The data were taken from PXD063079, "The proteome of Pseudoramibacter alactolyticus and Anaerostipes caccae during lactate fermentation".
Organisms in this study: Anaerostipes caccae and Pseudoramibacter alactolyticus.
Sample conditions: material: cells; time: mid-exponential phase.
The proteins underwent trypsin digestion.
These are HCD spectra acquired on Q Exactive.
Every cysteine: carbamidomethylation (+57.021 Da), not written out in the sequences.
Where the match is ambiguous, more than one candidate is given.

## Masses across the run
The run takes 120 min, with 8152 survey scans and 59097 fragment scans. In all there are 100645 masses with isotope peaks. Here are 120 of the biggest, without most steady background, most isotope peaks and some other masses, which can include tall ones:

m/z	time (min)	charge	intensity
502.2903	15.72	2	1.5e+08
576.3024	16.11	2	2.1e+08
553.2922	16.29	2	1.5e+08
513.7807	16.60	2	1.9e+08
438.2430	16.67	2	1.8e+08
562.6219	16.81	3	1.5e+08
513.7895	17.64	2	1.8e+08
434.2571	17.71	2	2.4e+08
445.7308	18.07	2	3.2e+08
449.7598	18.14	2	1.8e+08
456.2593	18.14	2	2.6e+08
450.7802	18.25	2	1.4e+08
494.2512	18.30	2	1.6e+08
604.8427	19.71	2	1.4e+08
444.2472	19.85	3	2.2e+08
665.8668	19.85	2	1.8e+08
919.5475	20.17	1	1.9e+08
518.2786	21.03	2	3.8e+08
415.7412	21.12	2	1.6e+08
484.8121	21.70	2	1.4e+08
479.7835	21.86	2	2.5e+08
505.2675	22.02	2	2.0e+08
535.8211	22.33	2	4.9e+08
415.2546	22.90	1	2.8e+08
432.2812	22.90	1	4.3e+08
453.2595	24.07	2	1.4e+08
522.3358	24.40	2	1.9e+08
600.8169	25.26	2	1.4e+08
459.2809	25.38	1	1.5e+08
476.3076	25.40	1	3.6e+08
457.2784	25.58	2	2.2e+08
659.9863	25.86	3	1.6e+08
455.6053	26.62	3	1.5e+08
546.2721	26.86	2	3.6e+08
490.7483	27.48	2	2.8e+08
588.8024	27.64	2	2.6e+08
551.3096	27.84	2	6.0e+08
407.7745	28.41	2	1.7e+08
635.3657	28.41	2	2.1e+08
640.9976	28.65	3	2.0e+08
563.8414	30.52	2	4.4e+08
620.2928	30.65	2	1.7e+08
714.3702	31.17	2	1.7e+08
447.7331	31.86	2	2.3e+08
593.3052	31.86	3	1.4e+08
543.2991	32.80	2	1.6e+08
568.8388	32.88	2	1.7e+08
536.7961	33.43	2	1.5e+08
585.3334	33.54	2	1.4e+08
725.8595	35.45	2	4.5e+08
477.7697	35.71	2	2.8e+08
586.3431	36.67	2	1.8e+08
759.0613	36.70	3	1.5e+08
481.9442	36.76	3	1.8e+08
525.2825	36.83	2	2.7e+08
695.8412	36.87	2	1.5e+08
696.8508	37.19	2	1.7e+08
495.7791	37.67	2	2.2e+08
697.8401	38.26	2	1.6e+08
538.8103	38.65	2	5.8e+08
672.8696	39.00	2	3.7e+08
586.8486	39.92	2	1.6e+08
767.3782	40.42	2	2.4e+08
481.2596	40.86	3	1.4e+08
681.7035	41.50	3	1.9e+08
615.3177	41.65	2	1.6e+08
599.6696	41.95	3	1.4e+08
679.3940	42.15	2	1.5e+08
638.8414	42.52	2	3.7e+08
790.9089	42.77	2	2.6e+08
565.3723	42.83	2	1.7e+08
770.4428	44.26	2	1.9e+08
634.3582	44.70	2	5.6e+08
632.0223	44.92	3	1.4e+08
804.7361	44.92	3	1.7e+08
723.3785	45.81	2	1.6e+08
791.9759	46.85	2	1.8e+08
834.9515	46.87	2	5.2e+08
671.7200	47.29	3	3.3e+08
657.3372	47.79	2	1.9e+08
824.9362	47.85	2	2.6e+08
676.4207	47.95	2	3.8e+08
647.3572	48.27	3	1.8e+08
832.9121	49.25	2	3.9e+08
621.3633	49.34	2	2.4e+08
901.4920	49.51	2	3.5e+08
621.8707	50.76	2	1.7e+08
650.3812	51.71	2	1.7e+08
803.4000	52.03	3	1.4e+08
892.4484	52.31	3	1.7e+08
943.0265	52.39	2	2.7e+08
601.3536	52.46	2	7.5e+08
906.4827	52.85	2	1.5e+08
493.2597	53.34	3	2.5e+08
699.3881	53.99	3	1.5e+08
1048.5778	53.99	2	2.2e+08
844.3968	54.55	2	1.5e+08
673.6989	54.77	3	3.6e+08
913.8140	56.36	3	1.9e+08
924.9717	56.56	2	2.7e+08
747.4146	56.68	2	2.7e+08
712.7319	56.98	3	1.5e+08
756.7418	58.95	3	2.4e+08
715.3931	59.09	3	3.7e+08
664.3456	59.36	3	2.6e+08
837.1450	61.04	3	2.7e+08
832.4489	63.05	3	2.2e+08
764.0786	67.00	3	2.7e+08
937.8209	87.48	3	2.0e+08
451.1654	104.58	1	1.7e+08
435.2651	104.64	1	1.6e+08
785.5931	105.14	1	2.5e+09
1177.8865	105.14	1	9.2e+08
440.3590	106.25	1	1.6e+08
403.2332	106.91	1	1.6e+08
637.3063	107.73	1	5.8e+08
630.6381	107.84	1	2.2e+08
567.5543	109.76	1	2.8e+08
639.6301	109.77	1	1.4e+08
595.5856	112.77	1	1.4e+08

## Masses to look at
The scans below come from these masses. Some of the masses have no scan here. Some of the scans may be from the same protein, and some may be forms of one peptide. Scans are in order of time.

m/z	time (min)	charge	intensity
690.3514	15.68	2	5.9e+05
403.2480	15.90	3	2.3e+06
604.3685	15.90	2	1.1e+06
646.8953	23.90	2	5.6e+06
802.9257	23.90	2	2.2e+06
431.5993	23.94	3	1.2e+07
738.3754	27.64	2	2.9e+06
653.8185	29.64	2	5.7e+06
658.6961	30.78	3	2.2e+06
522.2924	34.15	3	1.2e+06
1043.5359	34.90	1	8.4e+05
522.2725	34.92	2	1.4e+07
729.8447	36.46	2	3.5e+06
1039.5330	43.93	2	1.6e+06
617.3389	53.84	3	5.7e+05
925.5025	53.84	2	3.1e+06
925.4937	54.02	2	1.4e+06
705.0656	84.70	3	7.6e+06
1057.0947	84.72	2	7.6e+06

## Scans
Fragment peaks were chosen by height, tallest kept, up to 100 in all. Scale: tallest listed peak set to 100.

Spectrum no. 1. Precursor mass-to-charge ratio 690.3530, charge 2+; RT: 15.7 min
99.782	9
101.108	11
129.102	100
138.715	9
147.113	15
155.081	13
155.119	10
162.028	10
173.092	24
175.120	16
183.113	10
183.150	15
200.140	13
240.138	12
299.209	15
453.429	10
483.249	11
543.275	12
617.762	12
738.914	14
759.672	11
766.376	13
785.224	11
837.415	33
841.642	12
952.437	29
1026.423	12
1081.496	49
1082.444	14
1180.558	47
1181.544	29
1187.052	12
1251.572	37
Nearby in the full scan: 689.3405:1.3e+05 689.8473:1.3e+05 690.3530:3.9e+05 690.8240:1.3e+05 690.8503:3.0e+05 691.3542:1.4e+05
Matches: {"KAVEDATYQAGAR": "very high"}
Assigned peaks: 101.11 (a1); 155.08 (internal-AT-H2O); 173.09 (internal-AT); 175.12 (y1); 183.11 (b2-NH3); 200.14 (b2); 299.21 (b3); 543.28 (b5); 766.38 (y7); 837.42 (y8); 952.44 (y9); 1081.50 (y10); 1180.56 (y11); 1251.57 (y12)

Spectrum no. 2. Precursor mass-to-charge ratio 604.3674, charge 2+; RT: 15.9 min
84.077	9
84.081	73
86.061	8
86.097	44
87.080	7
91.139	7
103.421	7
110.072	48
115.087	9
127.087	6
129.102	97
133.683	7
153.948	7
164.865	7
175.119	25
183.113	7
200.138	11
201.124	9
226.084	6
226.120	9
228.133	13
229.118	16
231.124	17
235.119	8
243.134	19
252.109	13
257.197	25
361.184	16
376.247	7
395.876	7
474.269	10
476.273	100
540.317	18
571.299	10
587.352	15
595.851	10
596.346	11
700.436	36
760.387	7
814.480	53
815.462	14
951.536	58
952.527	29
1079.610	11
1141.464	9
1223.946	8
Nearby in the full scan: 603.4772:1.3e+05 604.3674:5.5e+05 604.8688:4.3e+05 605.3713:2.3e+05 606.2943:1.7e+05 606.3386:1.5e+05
Matches: {"KKHNLLIGER": "very high"}
Assigned peaks: 84.08 (imm. K-NH3); 86.10 (imm. L/I); 110.07 (imm. H); 175.12 (y1); 200.14 (internal-NL-CO); 228.13 (internal-NL); 252.11 (internal-HN); 257.20 (b2); 361.18 (y3); 376.25 (b3-H2O); 474.27 (y4); 476.27 (y8++); 540.32 (y9++); 587.35 (y5); 595.85 (precursor-NH3++); 700.44 (y6); 814.48 (y7); 951.54 (y8)

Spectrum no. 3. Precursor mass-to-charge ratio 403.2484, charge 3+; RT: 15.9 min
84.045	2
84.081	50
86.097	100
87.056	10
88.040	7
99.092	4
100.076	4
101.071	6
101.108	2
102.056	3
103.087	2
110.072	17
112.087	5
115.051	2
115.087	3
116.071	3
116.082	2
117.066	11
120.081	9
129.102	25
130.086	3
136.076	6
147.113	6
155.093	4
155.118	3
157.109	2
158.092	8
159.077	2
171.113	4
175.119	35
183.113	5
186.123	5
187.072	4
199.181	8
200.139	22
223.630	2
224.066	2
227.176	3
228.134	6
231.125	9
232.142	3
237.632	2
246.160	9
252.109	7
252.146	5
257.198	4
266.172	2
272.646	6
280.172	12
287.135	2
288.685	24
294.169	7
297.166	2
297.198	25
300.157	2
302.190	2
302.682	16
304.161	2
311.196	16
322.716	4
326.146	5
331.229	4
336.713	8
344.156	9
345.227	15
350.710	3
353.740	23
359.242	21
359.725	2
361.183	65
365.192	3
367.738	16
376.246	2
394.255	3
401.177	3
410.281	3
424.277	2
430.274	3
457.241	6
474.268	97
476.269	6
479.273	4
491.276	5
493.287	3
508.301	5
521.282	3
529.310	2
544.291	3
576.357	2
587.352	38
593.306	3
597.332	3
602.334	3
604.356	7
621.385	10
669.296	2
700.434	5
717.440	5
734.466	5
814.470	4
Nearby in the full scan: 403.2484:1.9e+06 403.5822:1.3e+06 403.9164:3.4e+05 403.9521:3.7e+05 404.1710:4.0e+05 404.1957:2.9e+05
Same neutral mass as scan 2, at another charge and at about the same time. Recurring here: scan 2's b2, y1, y3, y4, y5, y6, y7 and y8++.
Matches: {"KKHNLLIGER": "very high"}
Assigned peaks: 84.05 (imm. E-H2O); 84.08 (imm. K-NH3); 86.10 (imm. L/I); 87.06 (imm. N); 101.11 (a1); 102.06 (imm. E); 110.07 (imm. H); 112.09 (imm. R-NH3); 129.10 (b2++); 157.11 (y1-H2O); 158.09 (y1-NH3); 159.08 (internal-GE-CO); 171.11 (internal-IG); 175.12 (y1); 187.07 (internal-GE); 199.18 (internal-LL-CO); 200.14 (internal-NL-CO); 227.18 (internal-LL); 228.13 (internal-NL); 252.11 (internal-HN); 257.20 (b2); 287.14 (y2-NH3); 300.16 (internal-IGE); 302.19 (b5-H2O++); 302.68 (b5-NH3++); 304.16 (y2); 311.20 (b5++); 344.16 (y3-NH3); 361.18 (y3); 365.19 (internal-HNL); 367.74 (b6++); 376.25 (b3-H2O); 394.26 (b3); 424.28 (b7++); 457.24 (y4-NH3); 474.27 (y4); 476.27 (y8++); 491.28 (b4-NH3); 493.29 (internal-KHNL); 508.30 (b4); 587.35 (y5); 604.36 (b5-NH3); 621.39 (b5); 700.43 (y6); 717.44 (b6-NH3); 734.47 (b6); 814.47 (y7)

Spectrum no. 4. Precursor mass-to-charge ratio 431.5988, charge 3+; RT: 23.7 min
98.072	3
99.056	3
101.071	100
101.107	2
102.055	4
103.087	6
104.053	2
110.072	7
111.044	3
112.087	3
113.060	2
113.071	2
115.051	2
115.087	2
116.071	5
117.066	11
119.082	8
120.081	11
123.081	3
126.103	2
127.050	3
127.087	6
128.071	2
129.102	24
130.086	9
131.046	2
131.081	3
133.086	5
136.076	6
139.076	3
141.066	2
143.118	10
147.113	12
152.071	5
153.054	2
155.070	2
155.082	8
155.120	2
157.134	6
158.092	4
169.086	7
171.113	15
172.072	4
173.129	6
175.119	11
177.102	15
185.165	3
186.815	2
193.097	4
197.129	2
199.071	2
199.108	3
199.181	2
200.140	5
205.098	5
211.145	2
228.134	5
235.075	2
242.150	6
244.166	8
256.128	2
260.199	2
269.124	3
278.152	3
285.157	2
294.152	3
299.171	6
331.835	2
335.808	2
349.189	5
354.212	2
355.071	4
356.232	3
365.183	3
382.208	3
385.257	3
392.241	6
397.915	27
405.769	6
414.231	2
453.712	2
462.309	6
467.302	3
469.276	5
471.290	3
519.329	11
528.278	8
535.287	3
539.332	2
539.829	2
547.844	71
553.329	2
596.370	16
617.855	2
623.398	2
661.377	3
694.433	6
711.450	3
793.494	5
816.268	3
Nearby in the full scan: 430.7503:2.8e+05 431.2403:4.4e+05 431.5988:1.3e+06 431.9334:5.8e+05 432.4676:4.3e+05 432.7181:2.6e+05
Matches: {"TPGNIVAVRPLR": "very high"}
Assigned peaks: 112.09 (imm. R-NH3); 158.09 (y1-NH3); 171.11 (a2); 175.12 (y1); 199.11 (b2); 228.13 (a3); 256.13 (b3); 269.12 (internal-PGN); 285.16 (internal-GNI); 356.23 (y6++); 382.21 (internal-PGNI); 385.26 (y3); 397.92 (y11+++); 405.77 (y7++); 462.31 (y8++); 519.33 (y9++); 539.33 (y10-NH3++); 539.83 (y10-NH3++ M+1); 547.84 (y10++); 596.37 (y11++); 623.40 (y5-NH3); 694.43 (y6-NH3); 711.45 (y6); 793.49 (y7-NH3)

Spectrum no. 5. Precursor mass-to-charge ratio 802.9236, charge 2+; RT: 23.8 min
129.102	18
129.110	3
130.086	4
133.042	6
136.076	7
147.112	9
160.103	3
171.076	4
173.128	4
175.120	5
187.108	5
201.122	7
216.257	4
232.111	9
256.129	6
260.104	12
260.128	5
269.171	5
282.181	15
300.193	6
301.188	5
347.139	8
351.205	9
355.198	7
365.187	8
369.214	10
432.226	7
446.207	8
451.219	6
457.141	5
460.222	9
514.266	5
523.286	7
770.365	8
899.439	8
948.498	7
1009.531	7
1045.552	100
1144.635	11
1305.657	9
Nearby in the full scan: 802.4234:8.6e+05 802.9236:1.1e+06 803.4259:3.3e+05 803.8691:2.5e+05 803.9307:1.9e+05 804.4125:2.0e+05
Matches: {"ISVCVPSGATEVEKK via the M+1 peak": "high"}
Assigned peaks: 129.10 (y1-H2O); 130.09 (y1-NH3); 133.04 (imm. C(cam)); 147.11 (y1); 173.13 (a2); 187.11 (internal-SV); 201.12 (b2); 232.11 (internal-VC-CO); 260.10 (internal-VC); 282.18 (b3-H2O); 300.19 (b3); 347.14 (internal-SVC); 432.23 (a4); 446.21 (internal-SVCV); 460.22 (b4); 514.27 (y10-H2O++); 523.29 (y10++); 948.50 (y9); 1045.55 (y10); 1144.64 (y11)

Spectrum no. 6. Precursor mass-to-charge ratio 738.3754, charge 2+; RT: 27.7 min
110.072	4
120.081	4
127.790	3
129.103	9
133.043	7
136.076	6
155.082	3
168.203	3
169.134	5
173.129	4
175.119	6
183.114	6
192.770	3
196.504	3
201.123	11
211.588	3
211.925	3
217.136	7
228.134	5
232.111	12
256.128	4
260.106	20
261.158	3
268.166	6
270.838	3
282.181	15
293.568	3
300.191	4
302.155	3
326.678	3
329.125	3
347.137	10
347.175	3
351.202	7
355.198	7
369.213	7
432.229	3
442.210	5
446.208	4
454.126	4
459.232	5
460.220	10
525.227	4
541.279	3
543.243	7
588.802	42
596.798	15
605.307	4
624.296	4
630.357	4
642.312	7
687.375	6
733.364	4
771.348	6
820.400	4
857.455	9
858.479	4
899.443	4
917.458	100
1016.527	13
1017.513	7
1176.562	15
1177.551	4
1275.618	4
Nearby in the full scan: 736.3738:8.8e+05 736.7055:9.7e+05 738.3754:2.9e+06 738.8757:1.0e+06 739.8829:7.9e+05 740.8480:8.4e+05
Matches: {"ISVCVPSGATEVEK": "very high"}
Assigned peaks: 129.10 (y1-H2O); 133.04 (imm. C(cam)); 173.13 (a2); 183.11 (b2-H2O); 201.12 (b2); 232.11 (internal-VC-CO); 260.11 (internal-VC); 282.18 (b3-H2O); 300.19 (b3); 329.13 (internal-SVC-H2O); 347.14 (internal-SVC); 432.23 (a4); 442.21 (b4-H2O); 446.21 (internal-SVCV); 459.23 (y9++); 460.22 (b4); 541.28 (b5-H2O); 543.24 (internal-PSGATE); 605.31 (y5); 733.36 (y7); 820.40 (y8); 899.44 (y9-H2O); 917.46 (y9); 1016.53 (y10); 1176.56 (y11); 1275.62 (y12)

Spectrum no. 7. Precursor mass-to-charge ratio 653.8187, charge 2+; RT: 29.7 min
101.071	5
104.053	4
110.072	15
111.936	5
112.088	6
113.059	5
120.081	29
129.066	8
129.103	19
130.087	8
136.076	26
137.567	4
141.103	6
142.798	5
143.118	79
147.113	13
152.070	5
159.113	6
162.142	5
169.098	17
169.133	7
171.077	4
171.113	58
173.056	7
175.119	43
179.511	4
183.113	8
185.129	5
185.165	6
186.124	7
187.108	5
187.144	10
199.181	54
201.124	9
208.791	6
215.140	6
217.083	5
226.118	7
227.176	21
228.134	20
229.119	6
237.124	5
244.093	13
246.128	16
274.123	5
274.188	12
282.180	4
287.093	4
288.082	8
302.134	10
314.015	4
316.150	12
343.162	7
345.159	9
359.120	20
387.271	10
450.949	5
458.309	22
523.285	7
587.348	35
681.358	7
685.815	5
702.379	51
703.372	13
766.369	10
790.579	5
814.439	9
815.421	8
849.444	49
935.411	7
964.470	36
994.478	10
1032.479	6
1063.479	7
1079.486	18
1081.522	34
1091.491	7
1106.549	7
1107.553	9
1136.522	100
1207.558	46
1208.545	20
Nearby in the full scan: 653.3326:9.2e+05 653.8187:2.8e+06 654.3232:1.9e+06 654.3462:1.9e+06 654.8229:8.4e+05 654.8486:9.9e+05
Matches: {"VAGDDFDEAIVR": "very high"}
Assigned peaks: 101.07 (internal-AG-CO); 112.09 (imm. R-NH3); 120.08 (imm. F); 129.07 (internal-AG); 143.12 (a2); 171.11 (b2); 173.06 (internal-GD); 175.12 (y1); 185.13 (internal-AI); 228.13 (b3); 244.09 (internal-AGD); 274.19 (y2); 288.08 (internal-GDD); 343.16 (b4); 359.12 (internal-AGDD); 387.27 (y3); 458.31 (y4); 587.35 (y5); 702.38 (y6); 849.44 (y7); 964.47 (y8); 1136.52 (y10); 1207.56 (y11)

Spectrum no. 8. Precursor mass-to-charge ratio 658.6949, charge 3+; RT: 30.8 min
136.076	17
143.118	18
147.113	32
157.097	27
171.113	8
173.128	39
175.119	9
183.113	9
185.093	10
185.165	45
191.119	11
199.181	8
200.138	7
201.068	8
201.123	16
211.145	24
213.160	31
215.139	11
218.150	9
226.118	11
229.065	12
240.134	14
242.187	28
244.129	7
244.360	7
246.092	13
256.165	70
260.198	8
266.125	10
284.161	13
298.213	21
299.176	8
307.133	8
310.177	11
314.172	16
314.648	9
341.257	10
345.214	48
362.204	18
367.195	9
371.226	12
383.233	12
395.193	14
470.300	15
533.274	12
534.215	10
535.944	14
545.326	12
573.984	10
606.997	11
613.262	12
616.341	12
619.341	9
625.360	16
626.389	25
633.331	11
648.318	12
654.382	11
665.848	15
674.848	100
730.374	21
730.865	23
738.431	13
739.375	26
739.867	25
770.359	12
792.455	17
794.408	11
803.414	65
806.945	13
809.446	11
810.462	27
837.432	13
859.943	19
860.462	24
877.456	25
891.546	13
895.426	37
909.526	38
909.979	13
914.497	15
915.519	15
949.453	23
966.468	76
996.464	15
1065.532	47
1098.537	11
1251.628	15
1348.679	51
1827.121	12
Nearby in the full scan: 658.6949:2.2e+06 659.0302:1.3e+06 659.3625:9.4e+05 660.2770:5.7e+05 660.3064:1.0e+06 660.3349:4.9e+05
Matches: {"GVVLKEPSVVAFDRDTNK": "very high"}
Assigned peaks: 143.12 (internal-VA-CO); 147.11 (y1); 157.10 (b2); 171.11 (internal-VA); 185.09 (internal-PS); 185.17 (internal-VL-CO); 213.16 (internal-VL); 242.19 (internal-LK); 244.13 (y2-NH3); 256.17 (b3); 284.16 (internal-PSV); 341.26 (internal-VLK); 362.20 (y3); 371.23 (internal-LKE); 470.30 (internal-VLKE); 533.27 (y9++); 626.39 (b6); 633.33 (y5); 665.85 (y12-H2O++); 674.85 (y12++); 730.37 (y13-H2O++); 730.87 (y13-NH3++); 739.38 (y13++); 792.46 (b8-H2O); 794.41 (y14-H2O++); 803.41 (y14++); 806.95 (b15++); 810.46 (b8); 859.94 (y15++); 891.55 (b9-H2O); 895.43 (y7); 909.53 (b9); 914.50 (b17++); 949.45 (y8-NH3); 966.47 (y8); 1065.53 (y9); 1251.63 (y11); 1348.68 (y12)

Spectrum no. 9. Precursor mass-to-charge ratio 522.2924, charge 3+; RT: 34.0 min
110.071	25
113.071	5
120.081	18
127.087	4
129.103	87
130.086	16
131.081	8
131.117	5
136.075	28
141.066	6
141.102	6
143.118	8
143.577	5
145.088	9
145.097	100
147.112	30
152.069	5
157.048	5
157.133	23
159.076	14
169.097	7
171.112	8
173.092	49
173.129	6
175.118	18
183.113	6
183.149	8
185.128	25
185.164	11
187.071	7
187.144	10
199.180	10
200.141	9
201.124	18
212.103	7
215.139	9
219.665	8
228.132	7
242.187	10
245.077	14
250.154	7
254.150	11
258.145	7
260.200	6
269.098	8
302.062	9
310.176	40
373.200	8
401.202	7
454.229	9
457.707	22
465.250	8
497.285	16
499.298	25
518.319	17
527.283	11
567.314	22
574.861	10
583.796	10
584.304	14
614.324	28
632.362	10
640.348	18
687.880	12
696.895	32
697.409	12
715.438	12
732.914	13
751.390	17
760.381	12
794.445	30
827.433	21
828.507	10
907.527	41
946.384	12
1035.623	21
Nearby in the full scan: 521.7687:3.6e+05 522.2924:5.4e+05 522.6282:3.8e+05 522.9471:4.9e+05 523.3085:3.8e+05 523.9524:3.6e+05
Matches: {"TAEDIKINIGTVYK": "very high"}
Assigned peaks: 129.10 (y1-H2O); 130.09 (y1-NH3); 136.08 (imm. Y); 145.10 (a2); 147.11 (y1); 173.09 (b2); 258.15 (internal-GTV); 310.18 (y2); 518.32 (y9++); 567.31 (y5); 574.86 (y10++); 632.36 (y11++); 687.88 (y12-H2O++); 696.90 (y12++); 794.45 (y7); 907.53 (y8); 1035.62 (y9)

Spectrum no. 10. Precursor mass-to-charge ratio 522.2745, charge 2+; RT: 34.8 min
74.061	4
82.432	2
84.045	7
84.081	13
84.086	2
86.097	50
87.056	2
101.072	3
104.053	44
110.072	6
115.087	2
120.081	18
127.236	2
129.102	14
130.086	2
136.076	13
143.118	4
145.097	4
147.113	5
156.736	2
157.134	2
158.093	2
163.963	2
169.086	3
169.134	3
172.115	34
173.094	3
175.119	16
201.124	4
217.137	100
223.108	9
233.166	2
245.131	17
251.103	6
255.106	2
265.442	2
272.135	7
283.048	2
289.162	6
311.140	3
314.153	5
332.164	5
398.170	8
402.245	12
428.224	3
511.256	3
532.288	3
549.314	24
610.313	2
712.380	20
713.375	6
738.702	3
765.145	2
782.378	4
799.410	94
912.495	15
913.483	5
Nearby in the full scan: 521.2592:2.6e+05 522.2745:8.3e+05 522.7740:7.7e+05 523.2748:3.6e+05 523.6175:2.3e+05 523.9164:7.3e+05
Matches: {"MLSYFINR": "very high"}
Assigned peaks: 86.10 (imm. L/I); 87.06 (imm. N); 104.05 (imm. M); 120.08 (imm. F); 136.08 (imm. Y); 158.09 (y1-NH3); 175.12 (y1); 201.12 (internal-LS); 217.14 (a2); 223.11 (internal-SY-CO); 245.13 (b2); 251.10 (internal-SY); 272.14 (y2-NH3); 289.16 (y2); 311.14 (internal-YF); 314.15 (b3-H2O); 332.16 (b3); 398.17 (internal-SYF); 402.25 (y3); 511.26 (internal-LSYF); 532.29 (y4-NH3); 549.31 (y4); 712.38 (y5); 782.38 (y6-NH3); 799.41 (y6); 912.50 (y7)

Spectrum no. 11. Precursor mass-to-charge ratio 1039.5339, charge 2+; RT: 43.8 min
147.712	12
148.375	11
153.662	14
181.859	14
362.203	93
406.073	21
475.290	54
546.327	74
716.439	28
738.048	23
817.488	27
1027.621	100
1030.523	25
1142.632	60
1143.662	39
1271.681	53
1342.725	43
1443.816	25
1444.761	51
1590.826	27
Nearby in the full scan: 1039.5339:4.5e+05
Matches: {"TGINTM[Oxidation]TAEDPLTAVAIGTGK via the M+1 peak": "very high"}
Assigned peaks: 362.20 (y4); 475.29 (y5); 546.33 (y6); 716.44 (y8); 817.49 (y9); 1027.62 (y11); 1030.52 (precursor-NH3++); 1142.63 (y12); 1271.68 (y13); 1342.73 (y14); 1590.83 (y16)

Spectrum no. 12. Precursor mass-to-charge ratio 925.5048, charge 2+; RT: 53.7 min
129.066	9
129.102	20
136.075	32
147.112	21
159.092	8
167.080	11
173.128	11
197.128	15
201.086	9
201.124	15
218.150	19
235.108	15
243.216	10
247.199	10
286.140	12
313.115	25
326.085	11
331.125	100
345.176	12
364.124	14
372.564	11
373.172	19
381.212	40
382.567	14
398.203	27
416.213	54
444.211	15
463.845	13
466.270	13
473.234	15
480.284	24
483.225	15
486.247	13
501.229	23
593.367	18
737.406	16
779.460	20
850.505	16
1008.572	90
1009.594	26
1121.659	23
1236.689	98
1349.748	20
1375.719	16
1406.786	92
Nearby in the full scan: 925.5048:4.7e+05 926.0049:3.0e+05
Matches: {"AGSDIGIDLGTASVLVYAK": "very high"}
Assigned peaks: 129.07 (b2); 129.10 (y1-H2O); 136.08 (imm. Y); 147.11 (y1); 201.12 (y2-NH3); 218.15 (y2); 235.11 (internal-YA); 286.14 (internal-DIG); 313.12 (b4-H2O); 331.13 (b4); 373.17 (internal-GSDI); 381.21 (y3); 416.21 (a5); 444.21 (b5); 473.23 (a6); 480.28 (y4); 483.23 (b6-H2O); 501.23 (b6); 593.37 (y5); 779.46 (y7); 850.51 (y8); 1008.57 (y10); 1121.66 (y11); 1236.69 (y12); 1349.75 (y13); 1406.79 (y14)

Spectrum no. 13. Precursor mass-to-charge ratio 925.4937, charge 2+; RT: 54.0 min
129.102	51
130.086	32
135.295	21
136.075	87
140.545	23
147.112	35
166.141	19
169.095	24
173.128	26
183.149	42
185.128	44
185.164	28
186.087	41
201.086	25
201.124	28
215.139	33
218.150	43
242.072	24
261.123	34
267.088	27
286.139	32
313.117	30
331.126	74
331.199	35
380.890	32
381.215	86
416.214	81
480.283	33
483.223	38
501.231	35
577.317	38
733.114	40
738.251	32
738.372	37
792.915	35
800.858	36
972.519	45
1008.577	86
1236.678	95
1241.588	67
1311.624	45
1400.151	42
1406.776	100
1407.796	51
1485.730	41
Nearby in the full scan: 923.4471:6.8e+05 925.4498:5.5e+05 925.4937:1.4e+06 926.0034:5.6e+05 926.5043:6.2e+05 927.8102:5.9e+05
The same precursor as scan 12 and at about the same time. Recurring here: scan 12's b6, y1, y2, y3, y4, y10, y12 and y14.
Matches: {"AGSDIGIDLGTASVLVYAK": "high"}
Assigned peaks: 129.10 (y1-H2O); 130.09 (y1-NH3); 136.08 (imm. Y); 147.11 (y1); 201.12 (y2-NH3); 218.15 (y2); 286.14 (internal-DIG); 313.12 (b4-H2O); 331.13 (b4); 381.22 (y3); 480.28 (y4); 483.22 (b6-H2O); 501.23 (b6); 1008.58 (y10); 1236.68 (y12); 1406.78 (y14)

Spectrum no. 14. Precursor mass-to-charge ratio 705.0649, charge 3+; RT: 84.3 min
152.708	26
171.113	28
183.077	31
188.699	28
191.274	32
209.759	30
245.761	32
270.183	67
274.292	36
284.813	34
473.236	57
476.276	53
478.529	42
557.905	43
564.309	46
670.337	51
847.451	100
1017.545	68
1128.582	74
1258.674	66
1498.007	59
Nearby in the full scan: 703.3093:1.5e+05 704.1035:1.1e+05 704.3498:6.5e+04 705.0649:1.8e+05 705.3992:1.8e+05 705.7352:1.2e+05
Matches: {"GIVLTGGGSLIQGLEELIESK": "high"}
Assigned peaks: 171.11 (b2); 270.18 (b3); 476.28 (y4); 564.31 (y10-H2O++); 847.45 (y7); 1017.55 (y9); 1128.58 (y10-NH3); 1258.67 (y11)

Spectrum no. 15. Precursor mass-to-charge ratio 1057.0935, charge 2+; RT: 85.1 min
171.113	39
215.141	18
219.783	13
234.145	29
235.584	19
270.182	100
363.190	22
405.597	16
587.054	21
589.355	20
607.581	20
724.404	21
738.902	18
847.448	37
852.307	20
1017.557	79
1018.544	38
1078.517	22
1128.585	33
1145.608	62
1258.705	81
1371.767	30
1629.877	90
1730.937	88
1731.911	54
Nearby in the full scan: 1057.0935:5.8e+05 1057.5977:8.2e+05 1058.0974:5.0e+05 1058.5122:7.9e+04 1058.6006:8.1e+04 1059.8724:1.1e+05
Same neutral mass as scan 14, in a different charge state. Shared peaks include scan 14's b2, b3, y7 and y9.
Matches: {"GIVLTGGGSLIQGLEELIESK": "very high"}
Assigned peaks: 171.11 (b2); 215.14 (internal-LT); 234.15 (y2); 270.18 (b3); 363.19 (y3); 589.36 (y5); 724.40 (b9-H2O); 847.45 (y7); 1017.56 (y9); 1128.59 (y10-NH3); 1145.61 (y10); 1258.71 (y11); 1371.77 (y12); 1629.88 (y16); 1730.94 (y17)

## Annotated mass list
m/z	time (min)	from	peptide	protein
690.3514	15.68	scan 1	KAVEDATYQAGAR	mreB
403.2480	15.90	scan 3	KKHNLLIGER	mreB
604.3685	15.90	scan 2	KKHNLLIGER	mreB
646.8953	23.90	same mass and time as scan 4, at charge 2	TPGNIVAVRPLR	mreB
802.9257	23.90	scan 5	ISVCVPSGATEVEKK via the M+1 peak	mreB
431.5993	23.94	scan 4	TPGNIVAVRPLR	mreB
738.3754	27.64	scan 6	ISVCVPSGATEVEK	mreB
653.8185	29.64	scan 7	VAGDDFDEAIVR	mreB
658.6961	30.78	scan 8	GVVLKEPSVVAFDRDTNK	mreB
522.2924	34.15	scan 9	TAEDIKINIGTVYK	mreB
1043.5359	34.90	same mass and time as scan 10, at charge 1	MLSYFINR	mreB
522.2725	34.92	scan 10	MLSYFINR	mreB
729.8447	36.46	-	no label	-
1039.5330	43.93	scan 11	TGINTM[Oxidation]TAEDPLTAVAIGTGK via the M+1 peak	mreB
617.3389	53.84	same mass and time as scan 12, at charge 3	AGSDIGIDLGTASVLVYAK	mreB
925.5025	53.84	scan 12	AGSDIGIDLGTASVLVYAK	mreB
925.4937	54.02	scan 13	AGSDIGIDLGTASVLVYAK	mreB
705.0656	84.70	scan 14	GIVLTGGGSLIQGLEELIESK	mreB
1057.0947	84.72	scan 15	GIVLTGGGSLIQGLEELIESK	mreB

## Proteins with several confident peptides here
- Scans 1, 2, 3, 4, 5, 6, 7, 8, 9, 10, 11, 12, 13, 14 and 15: 12 peptides of Cell shape-determining protein MreB (mreB, B0MHP8, Anaerostipes caccae). These scans cover residues 2-20, 23-40, 55-66, 79-86, 99-125, 178-189, 193-216 and 279-320 of its 334 residues.